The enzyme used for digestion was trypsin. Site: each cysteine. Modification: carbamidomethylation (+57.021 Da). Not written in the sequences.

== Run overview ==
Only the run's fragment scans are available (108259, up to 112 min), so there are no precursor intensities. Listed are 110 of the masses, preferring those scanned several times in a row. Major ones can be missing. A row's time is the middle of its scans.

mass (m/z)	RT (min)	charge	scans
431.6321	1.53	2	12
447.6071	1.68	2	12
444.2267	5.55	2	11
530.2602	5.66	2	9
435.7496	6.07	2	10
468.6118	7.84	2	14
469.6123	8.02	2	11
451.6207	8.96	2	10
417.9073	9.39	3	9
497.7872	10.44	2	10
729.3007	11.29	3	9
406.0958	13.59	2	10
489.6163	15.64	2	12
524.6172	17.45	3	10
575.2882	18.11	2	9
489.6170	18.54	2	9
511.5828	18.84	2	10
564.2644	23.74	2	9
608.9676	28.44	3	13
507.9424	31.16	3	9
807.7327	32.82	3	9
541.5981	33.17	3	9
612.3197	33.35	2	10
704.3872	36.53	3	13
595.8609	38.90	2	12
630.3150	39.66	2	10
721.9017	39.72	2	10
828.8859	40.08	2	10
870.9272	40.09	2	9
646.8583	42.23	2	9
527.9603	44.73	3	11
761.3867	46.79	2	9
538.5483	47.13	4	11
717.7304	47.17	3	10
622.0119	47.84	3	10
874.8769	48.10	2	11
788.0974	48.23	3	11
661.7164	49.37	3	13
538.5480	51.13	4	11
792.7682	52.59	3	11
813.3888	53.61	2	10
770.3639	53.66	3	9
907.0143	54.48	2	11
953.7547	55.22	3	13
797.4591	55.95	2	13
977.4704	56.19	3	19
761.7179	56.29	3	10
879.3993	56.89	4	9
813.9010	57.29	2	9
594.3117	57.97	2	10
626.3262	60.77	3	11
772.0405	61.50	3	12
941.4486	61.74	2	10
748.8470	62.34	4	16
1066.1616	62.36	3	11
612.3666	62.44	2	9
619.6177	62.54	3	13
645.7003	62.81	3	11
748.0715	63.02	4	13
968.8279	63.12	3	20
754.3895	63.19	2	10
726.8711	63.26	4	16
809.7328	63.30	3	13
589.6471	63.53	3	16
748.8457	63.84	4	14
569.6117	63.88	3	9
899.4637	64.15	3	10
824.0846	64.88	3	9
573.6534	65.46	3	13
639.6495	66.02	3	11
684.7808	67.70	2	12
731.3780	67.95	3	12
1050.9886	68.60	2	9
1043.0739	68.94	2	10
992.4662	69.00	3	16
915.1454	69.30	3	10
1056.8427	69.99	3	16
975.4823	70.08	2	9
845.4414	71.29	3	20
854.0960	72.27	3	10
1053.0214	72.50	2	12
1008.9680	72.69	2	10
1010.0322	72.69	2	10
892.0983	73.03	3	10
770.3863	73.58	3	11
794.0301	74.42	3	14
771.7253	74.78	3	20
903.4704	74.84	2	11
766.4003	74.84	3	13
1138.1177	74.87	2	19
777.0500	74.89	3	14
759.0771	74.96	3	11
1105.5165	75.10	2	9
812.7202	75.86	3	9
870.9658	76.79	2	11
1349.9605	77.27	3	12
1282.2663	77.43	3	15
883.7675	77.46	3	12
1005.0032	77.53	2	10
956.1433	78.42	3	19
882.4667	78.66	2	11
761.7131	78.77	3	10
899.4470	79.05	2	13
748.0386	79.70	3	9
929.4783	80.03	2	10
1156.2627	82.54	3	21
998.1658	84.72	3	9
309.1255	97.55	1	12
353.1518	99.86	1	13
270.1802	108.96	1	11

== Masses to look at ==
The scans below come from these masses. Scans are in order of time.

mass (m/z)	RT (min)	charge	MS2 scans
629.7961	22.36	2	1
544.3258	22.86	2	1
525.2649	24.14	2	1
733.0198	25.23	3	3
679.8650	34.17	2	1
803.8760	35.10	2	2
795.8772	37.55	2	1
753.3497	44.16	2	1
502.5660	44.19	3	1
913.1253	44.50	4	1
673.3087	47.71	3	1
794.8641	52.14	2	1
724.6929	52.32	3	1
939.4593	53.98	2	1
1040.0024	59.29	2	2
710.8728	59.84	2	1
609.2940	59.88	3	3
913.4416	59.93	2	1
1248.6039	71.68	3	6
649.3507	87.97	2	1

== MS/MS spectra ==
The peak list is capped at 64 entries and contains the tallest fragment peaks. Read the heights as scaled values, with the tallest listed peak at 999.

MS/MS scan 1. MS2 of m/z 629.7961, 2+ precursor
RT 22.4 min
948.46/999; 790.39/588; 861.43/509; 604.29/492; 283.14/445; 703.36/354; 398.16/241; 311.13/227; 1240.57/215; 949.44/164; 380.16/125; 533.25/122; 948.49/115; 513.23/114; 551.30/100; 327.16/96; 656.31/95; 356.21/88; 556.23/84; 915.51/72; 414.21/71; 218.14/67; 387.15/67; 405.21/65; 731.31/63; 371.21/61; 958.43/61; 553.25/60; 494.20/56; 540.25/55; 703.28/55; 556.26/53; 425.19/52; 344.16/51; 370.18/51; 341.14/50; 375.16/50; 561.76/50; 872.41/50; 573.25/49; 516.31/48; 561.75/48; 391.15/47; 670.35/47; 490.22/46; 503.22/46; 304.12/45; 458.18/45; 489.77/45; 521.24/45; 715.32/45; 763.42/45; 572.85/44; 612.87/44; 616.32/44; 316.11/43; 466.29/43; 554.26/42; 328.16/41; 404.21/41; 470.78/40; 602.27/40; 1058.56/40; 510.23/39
Ions assigned:
ion	m/z
y2	218.14
a2	283.14
b2	311.13
int(AED)	316.11
b3-H2O	380.16
int(AEDA)	387.15
y4	404.21
y5	533.25
b5	556.23
y11(2+)	556.26
y6	604.29
y7	703.36
y8	790.39
y9	861.43
y10	948.46
Best candidate: FYSASVAEDAAK
How sure: confident
Alternative assignments: none close

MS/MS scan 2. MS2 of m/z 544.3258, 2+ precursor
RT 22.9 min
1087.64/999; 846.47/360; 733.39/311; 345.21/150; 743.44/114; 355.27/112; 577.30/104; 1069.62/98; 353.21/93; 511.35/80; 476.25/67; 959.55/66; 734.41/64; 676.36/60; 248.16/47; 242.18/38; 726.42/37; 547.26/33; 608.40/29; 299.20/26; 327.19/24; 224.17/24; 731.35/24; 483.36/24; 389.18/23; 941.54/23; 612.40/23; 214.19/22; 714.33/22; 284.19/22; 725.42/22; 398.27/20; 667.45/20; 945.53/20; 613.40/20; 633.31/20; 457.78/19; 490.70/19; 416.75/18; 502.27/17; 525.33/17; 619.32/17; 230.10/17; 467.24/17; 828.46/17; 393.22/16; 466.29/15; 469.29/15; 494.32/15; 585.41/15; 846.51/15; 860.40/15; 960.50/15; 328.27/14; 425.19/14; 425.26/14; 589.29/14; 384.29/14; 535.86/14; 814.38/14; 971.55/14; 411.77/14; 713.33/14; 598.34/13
Ions assigned:
ion	m/z
a2	214.19
b2-H2O	224.17
b2	242.18
y2	248.16
int(LIG)	284.19
y3-H2O	327.19
y3	345.21
b3	355.27
int(GVTM)	389.18
y4	476.25
a5	483.36
b5	511.35
y5	577.30
b6	612.40
y6	676.36
b7-H2O	725.42
b7-NH3	726.42
y7	733.39
b7	743.44
y8-H2O	828.46
y8	846.47
b9	941.54
y9	959.55
p	1087.64
Best candidate: KLIGVTMPTK
How sure: confident
Alternative assignments: none close

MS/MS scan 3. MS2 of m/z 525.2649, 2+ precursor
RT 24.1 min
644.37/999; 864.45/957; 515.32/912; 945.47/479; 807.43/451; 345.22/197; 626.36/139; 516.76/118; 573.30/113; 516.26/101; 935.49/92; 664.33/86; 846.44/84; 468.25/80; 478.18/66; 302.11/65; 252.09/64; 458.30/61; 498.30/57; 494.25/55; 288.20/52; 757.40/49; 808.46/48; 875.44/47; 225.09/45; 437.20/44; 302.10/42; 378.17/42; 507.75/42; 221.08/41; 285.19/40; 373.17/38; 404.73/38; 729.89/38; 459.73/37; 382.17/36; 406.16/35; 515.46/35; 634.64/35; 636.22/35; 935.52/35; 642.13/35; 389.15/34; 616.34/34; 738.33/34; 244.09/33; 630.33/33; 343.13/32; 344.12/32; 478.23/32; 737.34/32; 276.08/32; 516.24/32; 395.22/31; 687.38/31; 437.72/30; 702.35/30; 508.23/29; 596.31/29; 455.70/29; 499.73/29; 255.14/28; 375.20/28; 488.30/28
Ions assigned:
ion	m/z
b3-H2O	225.09
y2	288.20
y3	345.22
b4-NH3	389.15
y7-H2O(2+)	395.22
y4	458.30
y9-NH3(2+)	459.73
y9(2+)	468.25
y5-NH3	498.30
y5	515.32
p-H2O(2+)	516.26
p-NH3(2+)	516.76
y6-H2O	626.36
y6	644.37
y7	807.43
y8-H2O	846.44
y8	864.45
b9	875.44
y9	935.49
Best candidate: NAGYEGIGLR
How sure: confident
Alternative assignments: none close

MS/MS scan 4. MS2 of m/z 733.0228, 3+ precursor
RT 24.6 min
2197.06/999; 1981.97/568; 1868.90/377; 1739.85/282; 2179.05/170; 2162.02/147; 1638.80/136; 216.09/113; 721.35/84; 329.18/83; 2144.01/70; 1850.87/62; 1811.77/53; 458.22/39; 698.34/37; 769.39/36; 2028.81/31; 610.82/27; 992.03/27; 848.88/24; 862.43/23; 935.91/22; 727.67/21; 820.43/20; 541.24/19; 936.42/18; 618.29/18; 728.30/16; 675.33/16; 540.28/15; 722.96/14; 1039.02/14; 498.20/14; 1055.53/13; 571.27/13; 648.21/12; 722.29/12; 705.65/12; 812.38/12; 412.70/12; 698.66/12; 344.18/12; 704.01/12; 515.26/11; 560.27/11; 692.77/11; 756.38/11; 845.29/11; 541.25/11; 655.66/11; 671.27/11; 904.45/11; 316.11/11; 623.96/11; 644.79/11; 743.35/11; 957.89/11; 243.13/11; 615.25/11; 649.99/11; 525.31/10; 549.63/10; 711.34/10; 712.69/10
Ions assigned:
ion	m/z
b3	329.18
int(LET)	344.18
b4	458.22
b5-H2O	541.25
y9(2+)	610.82
y10(2+)	675.33
b7-H2O	743.35
y12(2+)	769.39
y17(2+)	1055.53
y13	1638.80
y14	1739.85
y15-H2O	1850.87
y15	1868.90
y16	1981.97
p	2197.06
Best candidate: SQLETTTSEFDREKLQER
How sure: fairly confident
Alternative assignments: none close

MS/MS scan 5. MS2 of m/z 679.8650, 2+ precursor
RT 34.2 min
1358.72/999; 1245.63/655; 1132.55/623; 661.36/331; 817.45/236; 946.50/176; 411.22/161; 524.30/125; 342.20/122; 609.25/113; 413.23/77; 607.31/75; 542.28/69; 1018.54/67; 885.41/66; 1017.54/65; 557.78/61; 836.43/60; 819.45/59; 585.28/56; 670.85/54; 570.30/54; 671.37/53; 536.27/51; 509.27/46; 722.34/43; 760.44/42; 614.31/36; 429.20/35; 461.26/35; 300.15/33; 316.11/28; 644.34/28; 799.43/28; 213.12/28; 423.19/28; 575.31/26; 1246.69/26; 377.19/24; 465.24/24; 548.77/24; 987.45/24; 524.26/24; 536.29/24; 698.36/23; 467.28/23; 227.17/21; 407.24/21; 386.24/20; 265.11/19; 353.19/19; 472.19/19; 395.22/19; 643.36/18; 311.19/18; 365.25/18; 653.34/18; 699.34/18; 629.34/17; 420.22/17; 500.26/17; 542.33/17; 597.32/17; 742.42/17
Ions assigned:
ion	m/z
int(LDA)	300.15
int(DAE)	316.11
b3	342.20
b4-H2O	395.22
int(GVHL)	407.24
y3	411.22
b4	413.23
int(EGVH)	423.19
int(LDAE)	429.20
y8-NH3(2+)	465.24
y9-H2O(2+)	500.26
y9(2+)	509.27
b5-H2O	524.26
y4	524.30
b5	542.28
y10-H2O(2+)	557.78
y11-H2O(2+)	614.31
y5-H2O	643.36
y5-NH3	644.34
y5	661.36
p-H2O(2+)	670.85
p-NH3(2+)	671.37
b7	698.36
y6-H2O	742.42
y6	760.44
y7-H2O	799.43
y7	817.45
y8	946.50
y9	1017.54
y9+i	1018.54
y10	1132.55
y11	1245.63
p	1358.72
Best candidate: ILDAEGVHLYTK
How sure: confident
Alternative assignments: none close

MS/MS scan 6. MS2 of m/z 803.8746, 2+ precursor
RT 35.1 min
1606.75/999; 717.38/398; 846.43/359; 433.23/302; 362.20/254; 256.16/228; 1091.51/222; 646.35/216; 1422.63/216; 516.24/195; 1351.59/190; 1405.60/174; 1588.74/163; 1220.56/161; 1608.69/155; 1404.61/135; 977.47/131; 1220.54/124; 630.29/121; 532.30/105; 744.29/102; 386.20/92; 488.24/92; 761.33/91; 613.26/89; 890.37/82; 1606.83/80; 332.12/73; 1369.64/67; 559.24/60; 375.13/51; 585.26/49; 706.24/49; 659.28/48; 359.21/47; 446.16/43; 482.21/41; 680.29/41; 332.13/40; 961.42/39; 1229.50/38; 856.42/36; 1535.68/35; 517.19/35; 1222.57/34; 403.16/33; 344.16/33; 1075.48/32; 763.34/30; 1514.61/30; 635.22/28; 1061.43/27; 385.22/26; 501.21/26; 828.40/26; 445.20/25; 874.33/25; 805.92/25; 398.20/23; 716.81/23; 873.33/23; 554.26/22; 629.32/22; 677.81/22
Ions assigned:
ion	m/z
b5	516.24
b6-NH3	613.26
b6	630.29
y9	977.47
y10	1091.51
y11	1220.56
y12	1351.59
y13-H2O	1404.61
y13-NH3	1405.60
y13	1422.63
p	1606.75
Best candidate: ALAMENM(ox)EANAGLQK
How sure: fairly confident
Alternative assignments: none close

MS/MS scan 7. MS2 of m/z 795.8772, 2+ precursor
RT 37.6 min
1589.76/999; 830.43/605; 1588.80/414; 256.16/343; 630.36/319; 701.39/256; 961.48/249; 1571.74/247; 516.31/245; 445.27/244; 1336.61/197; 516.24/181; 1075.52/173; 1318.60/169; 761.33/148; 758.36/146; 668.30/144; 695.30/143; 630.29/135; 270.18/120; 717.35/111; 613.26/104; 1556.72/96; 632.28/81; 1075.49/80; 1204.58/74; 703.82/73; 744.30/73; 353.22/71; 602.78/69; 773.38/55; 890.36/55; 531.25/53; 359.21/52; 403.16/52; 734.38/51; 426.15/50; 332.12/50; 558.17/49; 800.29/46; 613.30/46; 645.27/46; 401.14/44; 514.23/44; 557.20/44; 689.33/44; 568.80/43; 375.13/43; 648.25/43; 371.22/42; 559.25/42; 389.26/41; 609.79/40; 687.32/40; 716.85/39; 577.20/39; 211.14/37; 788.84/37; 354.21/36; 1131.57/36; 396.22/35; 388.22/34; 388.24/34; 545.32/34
Against scan 6, this peptide measures about 15.99 Da lighter. The peaks in common include that scan's b5 and b6. Moved by the same mass: scan 6's y9 to 961.48, y10 to 1075.52, y11 to 1204.58.
Ions assigned:
ion	m/z
b3	256.16
int(MEN)	375.13
y4	445.27
b5	516.24
y5	516.31
y11(2+)	602.78
b6-NH3	613.26
b6	630.29
y6	630.36
y12(2+)	668.30
y13-NH3(2+)	695.30
y7	701.39
y13(2+)	703.82
b7-NH3	744.30
b7	761.33
y8	830.43
b8	890.36
y9	961.48
y10	1075.52
y11	1204.58
y12-NH3	1318.60
Best candidate: ALAMENMEANAGLQK
How sure: confident
Alternative assignments: none close

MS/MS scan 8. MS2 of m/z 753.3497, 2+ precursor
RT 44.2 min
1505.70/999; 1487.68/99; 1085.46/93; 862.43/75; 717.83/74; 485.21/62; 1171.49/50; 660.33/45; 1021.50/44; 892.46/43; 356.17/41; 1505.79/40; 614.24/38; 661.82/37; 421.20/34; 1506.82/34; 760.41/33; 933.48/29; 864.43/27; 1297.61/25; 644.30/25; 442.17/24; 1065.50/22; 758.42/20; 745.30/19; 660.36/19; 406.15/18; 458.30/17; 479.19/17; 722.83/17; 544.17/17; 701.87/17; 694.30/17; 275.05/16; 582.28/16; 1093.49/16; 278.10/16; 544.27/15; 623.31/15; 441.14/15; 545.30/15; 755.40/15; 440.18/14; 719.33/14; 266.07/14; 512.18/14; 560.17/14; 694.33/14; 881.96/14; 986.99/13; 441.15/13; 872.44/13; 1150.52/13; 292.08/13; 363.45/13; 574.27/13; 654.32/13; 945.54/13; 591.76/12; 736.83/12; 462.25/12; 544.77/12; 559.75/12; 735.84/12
Ions assigned:
ion	m/z
b3	356.17
y4	458.30
b4	485.21
b5	614.24
y6	660.36
y12(2+)	717.83
b6	745.30
y8	892.46
y9	1021.50
y10	1150.52
y11	1297.61
p	1505.70
Best candidate: AHFEEMTSDLLGR
How sure: fairly confident
Alternative assignments: none close

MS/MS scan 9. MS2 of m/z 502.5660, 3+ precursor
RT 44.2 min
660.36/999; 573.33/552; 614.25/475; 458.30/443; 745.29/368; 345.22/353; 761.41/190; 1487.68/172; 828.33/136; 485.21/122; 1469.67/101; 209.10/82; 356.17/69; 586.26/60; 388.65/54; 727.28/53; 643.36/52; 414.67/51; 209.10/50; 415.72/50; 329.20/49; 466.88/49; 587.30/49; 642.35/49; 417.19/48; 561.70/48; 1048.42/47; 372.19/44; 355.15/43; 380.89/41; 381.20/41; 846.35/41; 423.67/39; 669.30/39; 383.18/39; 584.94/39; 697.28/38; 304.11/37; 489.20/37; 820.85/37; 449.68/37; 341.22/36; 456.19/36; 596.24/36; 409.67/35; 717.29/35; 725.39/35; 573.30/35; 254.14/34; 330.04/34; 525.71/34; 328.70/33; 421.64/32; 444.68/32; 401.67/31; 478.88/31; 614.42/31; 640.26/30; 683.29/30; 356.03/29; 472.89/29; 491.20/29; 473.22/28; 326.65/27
Same neutral mass as scan 8, at another charge and at about the same time. Recurring here: that scan's b3, b4, b5, b6, y4 and y6.
Ions assigned:
ion	m/z
b2	209.10
int(TSD)	304.11
y3	345.22
b3	356.17
y7(2+)	381.20
b7-H2O(2+)	414.67
b7(2+)	423.67
y4	458.30
b4	485.21
y5	573.33
a5	586.26
b5-H2O	596.24
b5	614.25
y6-H2O	642.35
y6	660.36
a6	717.29
b6-H2O	727.28
b6	745.29
y7	761.41
b7-H2O	828.33
b7	846.35
Best candidate: AHFEEMTSDLLGR
How sure: confident
Alternative assignments: none close

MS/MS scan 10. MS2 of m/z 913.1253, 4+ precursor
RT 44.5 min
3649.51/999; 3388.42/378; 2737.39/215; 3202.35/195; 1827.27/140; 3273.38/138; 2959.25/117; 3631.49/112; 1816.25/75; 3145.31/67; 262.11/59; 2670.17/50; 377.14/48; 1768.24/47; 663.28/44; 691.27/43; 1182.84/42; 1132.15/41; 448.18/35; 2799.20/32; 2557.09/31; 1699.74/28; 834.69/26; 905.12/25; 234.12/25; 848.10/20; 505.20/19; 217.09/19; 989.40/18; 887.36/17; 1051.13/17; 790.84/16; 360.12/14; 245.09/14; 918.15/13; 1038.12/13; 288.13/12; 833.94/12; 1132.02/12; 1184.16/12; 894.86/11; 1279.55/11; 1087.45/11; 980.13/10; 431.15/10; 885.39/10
Ions assigned:
ion	m/z
b2-NH3	245.09
b2	262.11
b3-NH3	360.12
b3	377.14
b4-NH3	431.15
b4	448.18
b5	505.20
a6	663.28
b6	691.27
y15	1699.74
y31(2+)	1768.24
y23	2557.09
y24	2670.17
y25	2799.20
y26	2959.25
y27	3145.31
y28	3202.35
b29	3273.38
y30	3388.42
p	3649.51
Best candidate: NFDAGWCEIGASRNPCDETYCGPAAESEKETK
How sure: fairly confident
Alternative assignments: none close

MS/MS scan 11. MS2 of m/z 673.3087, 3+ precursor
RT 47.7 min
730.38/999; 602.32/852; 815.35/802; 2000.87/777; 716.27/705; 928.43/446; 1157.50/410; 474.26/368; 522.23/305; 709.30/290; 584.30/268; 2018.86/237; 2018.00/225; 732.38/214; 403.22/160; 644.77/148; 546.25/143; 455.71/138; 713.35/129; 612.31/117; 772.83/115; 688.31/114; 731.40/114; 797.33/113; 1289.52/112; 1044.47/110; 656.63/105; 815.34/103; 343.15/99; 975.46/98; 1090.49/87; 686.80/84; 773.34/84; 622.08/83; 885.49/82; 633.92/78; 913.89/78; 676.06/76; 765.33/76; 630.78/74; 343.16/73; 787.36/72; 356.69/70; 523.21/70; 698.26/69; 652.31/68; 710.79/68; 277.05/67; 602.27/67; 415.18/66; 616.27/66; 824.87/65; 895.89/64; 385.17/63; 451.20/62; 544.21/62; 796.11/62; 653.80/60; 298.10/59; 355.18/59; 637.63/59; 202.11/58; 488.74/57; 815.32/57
Ions assigned:
ion	m/z
y6-H2O(2+)	356.69
y3	403.22
b8-H2O(2+)	455.71
y4	474.26
b9(2+)	522.23
y5-H2O	584.30
y5	602.32
b11(2+)	644.77
y6-NH3	713.35
b6	716.27
y6	730.38
b13(2+)	772.83
b7-H2O	797.33
b7	815.35
b16-NH3(2+)	913.89
b8	928.43
y8	975.46
y9	1090.49
b10	1157.50
Best candidate: EARDDEVIDNMQQALDR
How sure: confident
Alternative assignments: none close

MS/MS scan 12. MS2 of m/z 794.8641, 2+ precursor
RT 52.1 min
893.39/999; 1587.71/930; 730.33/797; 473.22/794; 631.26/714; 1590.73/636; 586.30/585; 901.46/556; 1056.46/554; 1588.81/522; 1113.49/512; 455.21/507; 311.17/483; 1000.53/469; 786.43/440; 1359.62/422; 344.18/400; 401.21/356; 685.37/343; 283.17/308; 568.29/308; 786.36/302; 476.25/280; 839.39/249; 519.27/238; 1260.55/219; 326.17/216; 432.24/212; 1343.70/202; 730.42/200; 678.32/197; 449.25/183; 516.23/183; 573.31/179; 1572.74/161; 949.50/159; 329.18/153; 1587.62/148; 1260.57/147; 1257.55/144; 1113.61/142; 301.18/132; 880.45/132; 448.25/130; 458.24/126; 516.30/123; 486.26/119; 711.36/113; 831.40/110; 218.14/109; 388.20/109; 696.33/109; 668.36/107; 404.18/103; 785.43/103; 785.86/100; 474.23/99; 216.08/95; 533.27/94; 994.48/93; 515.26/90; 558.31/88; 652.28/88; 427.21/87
Ions assigned:
ion	m/z
b4-H2O	311.17
b4	329.18
y3	401.21
b5-H2O	458.24
b5	476.25
b6-H2O	515.26
y4	516.23
b6	533.27
y5	631.26
b7-H2O	678.32
b7	696.33
y6	730.33
p-H2O(2+)	785.86
p-NH3(2+)	786.36
y7	893.39
y8	1056.46
y9	1113.49
y10	1260.55
y11	1359.62
Best candidate: GATVFGYYVDDPER
How sure: confident
Alternative assignments: none close
Likely also present: EITEIVDGPISGEVK (2+), giving b3 344.18, y4 432.24, y5 519.27, b5 586.30, b6 685.37, y8 786.43, y9 901.46, y10 1000.53, y11 1113.61, y13 1343.70

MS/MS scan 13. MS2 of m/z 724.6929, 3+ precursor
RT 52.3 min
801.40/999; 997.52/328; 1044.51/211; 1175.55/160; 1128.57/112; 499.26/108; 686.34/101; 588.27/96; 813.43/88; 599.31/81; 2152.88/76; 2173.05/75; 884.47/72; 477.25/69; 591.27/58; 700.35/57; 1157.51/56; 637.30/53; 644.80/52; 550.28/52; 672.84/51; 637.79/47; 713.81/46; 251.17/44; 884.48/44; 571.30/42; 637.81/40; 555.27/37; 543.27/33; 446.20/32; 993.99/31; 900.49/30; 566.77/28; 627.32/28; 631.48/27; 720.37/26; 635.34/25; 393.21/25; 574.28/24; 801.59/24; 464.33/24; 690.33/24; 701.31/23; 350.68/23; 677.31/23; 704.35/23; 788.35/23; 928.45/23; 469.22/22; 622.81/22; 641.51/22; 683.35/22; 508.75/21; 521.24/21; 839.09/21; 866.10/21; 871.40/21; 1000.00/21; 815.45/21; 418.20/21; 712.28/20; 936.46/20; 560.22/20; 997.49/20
Ions assigned:
ion	m/z
b7(2+)	350.68
int(TIAC)	446.20
int(PIEE)	469.22
y9(2+)	499.26
b11(2+)	588.27
y5	591.27
b6	599.31
y11(2+)	644.80
b13(2+)	686.34
b7	700.35
y6	704.35
y7	801.40
b8	813.43
b9	884.48
y8	900.49
y18(2+)	993.99
y9	997.52
b10	1044.51
y10	1128.57
b11	1175.55
Best candidate: ANKADVTIACMPVPIEEASR
How sure: confident
Alternative assignments: none close

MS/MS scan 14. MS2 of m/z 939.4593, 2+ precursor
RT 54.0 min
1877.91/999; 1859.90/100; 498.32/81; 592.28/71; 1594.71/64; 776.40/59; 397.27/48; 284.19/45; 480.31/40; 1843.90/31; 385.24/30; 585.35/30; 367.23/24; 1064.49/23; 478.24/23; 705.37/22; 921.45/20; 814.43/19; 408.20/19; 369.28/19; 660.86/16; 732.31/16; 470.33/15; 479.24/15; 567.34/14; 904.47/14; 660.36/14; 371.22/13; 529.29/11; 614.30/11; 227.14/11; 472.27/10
Ions assigned:
ion	m/z
b3	284.19
a4	369.28
int(GLLT)	385.24
b4	397.27
a5	470.33
y4	478.24
b5-H2O	480.31
b5	498.32
b6-H2O	567.34
b6	585.35
y5	592.28
y6	705.37
y14-H2O(2+)	732.31
y7	776.40
b9	814.43
y8	904.47
y9	1064.49
y15	1594.71
p	1877.91
Best candidate: IGLLTSGGDCQALNATMR
How sure: confident
Alternative assignments: none close

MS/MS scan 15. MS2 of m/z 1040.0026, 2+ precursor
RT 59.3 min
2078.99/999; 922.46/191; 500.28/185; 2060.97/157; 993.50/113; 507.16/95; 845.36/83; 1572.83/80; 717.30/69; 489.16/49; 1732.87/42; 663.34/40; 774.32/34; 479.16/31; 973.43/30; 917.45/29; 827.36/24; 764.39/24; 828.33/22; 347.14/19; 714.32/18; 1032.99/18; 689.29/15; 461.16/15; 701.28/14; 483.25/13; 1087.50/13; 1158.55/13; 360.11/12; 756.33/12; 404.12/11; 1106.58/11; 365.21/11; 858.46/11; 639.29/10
Ions assigned:
ion	m/z
b3	347.14
y4-NH3	483.25
b4-H2O	489.16
y4	500.28
b4	507.16
y5	663.34
b6	717.30
y6	764.39
b7	774.32
b8-H2O	827.36
b8-NH3	828.33
b8	845.36
y18(2+)	917.45
y8	922.46
b10	973.43
y9	993.50
y10	1106.58
y16	1572.83
y17	1732.87
p	2078.99
Best candidate: MNTCPLGAGALAGTTYPLDR
How sure: confident
Alternative assignments: none close

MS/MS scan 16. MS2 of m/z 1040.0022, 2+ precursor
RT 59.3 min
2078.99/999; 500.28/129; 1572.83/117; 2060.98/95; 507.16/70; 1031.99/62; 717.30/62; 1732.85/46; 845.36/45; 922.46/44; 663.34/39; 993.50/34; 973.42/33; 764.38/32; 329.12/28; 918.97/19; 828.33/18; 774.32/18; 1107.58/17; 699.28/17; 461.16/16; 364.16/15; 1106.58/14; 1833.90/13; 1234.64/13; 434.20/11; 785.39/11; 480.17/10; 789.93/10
The same precursor as scan 15 and at about the same time. Shared peaks include scan 15's y4, y5, y6, y8, y9, y10, y16 and y17.
Ions assigned:
ion	m/z
b3-H2O	329.12
y4	500.28
b4	507.16
y5	663.34
b6-H2O	699.28
b6	717.30
y6	764.38
b7	774.32
b8-NH3	828.33
b8	845.36
y8	922.46
b10	973.42
y9	993.50
y10	1106.58
y10+i	1107.58
y12	1234.64
y16	1572.83
y17	1732.85
y18	1833.90
p	2078.99
Best candidate: MNTCPLGAGALAGTTYPLDR
How sure: confident
Alternative assignments: none close

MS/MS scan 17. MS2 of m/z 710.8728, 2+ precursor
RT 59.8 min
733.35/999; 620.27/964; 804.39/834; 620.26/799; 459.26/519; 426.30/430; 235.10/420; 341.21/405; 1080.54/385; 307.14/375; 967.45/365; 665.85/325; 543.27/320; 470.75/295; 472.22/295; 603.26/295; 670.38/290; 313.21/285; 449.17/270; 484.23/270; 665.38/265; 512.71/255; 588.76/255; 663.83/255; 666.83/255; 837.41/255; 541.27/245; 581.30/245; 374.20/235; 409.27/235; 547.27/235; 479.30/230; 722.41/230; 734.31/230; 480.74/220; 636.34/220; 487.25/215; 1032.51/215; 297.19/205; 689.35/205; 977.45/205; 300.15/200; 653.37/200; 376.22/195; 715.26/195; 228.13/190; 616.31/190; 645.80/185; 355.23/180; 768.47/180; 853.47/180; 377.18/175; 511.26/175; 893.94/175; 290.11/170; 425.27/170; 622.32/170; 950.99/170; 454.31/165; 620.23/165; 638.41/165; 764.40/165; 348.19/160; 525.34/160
Ions assigned:
ion	m/z
y2	307.14
int(ALY)	348.19
b5	454.31
y8(2+)	484.23
y5	620.27
b7-H2O	670.38
y6	733.35
y7	804.39
y8	967.45
y9	1080.54
Best candidate: GVLALYALPDTCK
How sure: confident
Alternative assignments: none close

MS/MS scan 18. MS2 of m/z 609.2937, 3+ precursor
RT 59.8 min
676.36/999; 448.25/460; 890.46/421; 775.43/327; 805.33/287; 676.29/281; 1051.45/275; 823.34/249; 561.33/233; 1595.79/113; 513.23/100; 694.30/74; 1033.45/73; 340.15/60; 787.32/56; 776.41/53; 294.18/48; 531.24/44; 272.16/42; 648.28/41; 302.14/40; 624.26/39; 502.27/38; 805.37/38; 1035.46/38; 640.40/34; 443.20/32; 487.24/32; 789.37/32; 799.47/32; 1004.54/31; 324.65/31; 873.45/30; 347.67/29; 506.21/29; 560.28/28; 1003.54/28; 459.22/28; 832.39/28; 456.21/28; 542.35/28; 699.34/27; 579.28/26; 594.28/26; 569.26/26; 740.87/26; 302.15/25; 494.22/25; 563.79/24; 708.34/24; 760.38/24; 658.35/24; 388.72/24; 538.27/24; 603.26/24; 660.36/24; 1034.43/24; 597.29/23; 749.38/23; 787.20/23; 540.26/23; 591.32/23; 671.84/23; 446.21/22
Ions assigned:
ion	m/z
y2	294.18
int(PGF)	302.15
y4	448.25
b4-H2O	456.21
y9(2+)	502.27
b5-H2O	513.23
b5	531.24
y5	561.33
y6-H2O	658.35
b6-H2O	676.29
y6	676.36
b6	694.30
y13(2+)	740.87
y7	775.43
b7-H2O	805.33
b7	823.34
y8	890.46
y9	1003.54
y9+i	1004.54
b9-H2O	1033.45
b9-NH3	1034.43
b9	1051.45
y14	1595.79
Best candidate: ETDKGYELDVDLPGFK
How sure: confident
Alternative assignments: none close

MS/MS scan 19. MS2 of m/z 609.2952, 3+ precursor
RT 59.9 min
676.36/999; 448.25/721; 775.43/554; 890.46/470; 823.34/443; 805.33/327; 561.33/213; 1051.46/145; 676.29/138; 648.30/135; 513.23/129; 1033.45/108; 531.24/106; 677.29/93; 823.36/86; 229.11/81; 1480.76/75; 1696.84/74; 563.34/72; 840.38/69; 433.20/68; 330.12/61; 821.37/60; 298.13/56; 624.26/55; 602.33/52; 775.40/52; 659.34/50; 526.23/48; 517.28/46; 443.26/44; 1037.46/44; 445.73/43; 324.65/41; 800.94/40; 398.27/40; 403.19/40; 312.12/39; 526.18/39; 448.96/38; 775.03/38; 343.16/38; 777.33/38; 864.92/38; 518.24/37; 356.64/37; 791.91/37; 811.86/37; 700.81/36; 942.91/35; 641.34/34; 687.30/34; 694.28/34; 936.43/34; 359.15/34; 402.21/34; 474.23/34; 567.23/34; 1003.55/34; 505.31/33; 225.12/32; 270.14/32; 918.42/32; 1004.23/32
The same precursor as scan 18 and at about the same time. Recurring here: that scan's b7, b9, y4, y5, y6, y7, y8 and y9.
Ions assigned:
ion	m/z
int(DVD)	330.12
y8(2+)	445.73
y4	448.25
b4	474.23
b5-H2O	513.23
b9(2+)	526.23
b5	531.24
y5	561.33
y6-NH3	659.34
b6-H2O	676.29
y6	676.36
b6-NH3	677.29
y7	775.43
b7-H2O	805.33
b7	823.34
b15(2+)	840.38
y8	890.46
b8-H2O	918.42
b8	936.43
y9	1003.55
b9-H2O	1033.45
b9	1051.46
y13	1480.76
y15	1696.84
Best candidate: ETDKGYELDVDLPGFK
How sure: confident
Alternative assignments: none close

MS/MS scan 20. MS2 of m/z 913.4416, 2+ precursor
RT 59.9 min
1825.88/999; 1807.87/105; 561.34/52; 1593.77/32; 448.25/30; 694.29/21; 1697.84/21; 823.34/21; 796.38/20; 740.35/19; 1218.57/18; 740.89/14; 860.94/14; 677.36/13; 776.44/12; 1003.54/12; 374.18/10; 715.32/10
The same neutral mass as scan 19, at another charge and at about the same time. The peaks in common include that scan's b7, y4, y5 and y9.
Ions assigned:
ion	m/z
y4	448.25
y5	561.34
b6	694.29
y13(2+)	740.89
b7	823.34
y9	1003.54
p	1825.88
Best candidate: ETDKGYELDVDLPGFK
How sure: fairly confident
Alternative assignments: none close

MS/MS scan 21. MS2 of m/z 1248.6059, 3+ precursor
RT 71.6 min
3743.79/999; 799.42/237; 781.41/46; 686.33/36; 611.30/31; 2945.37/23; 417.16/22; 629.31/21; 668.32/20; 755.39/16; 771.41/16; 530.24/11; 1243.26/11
Ions assigned:
ion	m/z
int(ADET)	417.16
b5	530.24
b6-H2O	611.30
b6	629.31
b7-H2O	668.32
b7	686.33
a8	771.41
b8-H2O	781.41
b8	799.42
y26	2945.37
Best candidate: LADETVGIPADTTNTEWPAMVECAKPVIEQSTNR
How sure: tentative
Alternative assignments: none close

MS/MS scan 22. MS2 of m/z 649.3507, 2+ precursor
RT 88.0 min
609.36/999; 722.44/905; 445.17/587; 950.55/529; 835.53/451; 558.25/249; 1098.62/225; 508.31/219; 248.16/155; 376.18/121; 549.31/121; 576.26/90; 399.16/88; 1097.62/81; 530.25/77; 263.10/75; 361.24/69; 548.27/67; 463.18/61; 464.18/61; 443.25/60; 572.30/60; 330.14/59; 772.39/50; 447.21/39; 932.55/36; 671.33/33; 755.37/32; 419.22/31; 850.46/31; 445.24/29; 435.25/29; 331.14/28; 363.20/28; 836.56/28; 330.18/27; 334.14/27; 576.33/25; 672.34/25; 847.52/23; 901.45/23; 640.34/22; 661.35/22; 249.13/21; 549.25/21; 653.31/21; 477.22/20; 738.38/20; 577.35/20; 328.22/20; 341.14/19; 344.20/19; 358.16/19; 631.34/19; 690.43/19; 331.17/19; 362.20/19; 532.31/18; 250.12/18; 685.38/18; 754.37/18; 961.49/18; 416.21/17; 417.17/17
Ions assigned:
ion	m/z
y2	248.16
int(FD)	263.10
int(LIT)	328.22
b3-H2O	330.14
y3	361.24
int(ITF)	362.20
int(FDL)	376.18
int(DLIT)	443.25
b4-H2O	445.17
b4	463.18
y4	508.31
a5	548.27
y9(2+)	549.31
b5-H2O	558.25
b5	576.26
y5	609.36
p-H2O(2+)	640.34
b6-H2O	671.33
y6	722.44
b7-H2O	772.39
y7	835.53
y8-H2O	932.55
y8	950.55
y9	1097.62
Best candidate: EAFDLITFLTK
How sure: confident
Alternative assignments: none close

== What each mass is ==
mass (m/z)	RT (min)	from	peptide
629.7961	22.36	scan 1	FYSASVAEDAAK
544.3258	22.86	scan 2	KLIGVTMPTK
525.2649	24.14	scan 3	NAGYEGIGLR
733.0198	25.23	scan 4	SQLETTTSEFDREKLQER
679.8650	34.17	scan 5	ILDAEGVHLYTK
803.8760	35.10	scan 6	ALAMENM(ox)EANAGLQK
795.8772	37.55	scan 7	ALAMENMEANAGLQK
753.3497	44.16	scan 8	AHFEEMTSDLLGR
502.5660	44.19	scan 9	AHFEEMTSDLLGR
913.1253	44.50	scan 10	NFDAGWCEIGASRNPCDETYCGPAAESEKETK
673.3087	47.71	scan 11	EARDDEVIDNMQQALDR
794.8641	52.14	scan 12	GATVFGYYVDDPER
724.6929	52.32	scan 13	ANKADVTIACMPVPIEEASR
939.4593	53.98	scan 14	IGLLTSGGDCQALNATMR
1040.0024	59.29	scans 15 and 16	MNTCPLGAGALAGTTYPLDR
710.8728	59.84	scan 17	GVLALYALPDTCK
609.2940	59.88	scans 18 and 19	ETDKGYELDVDLPGFK
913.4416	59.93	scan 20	ETDKGYELDVDLPGFK
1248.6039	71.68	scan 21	LADETVGIPADTTNTEWPAMVECAKPVIEQSTNR (uncertain)
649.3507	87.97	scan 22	EAFDLITFLTK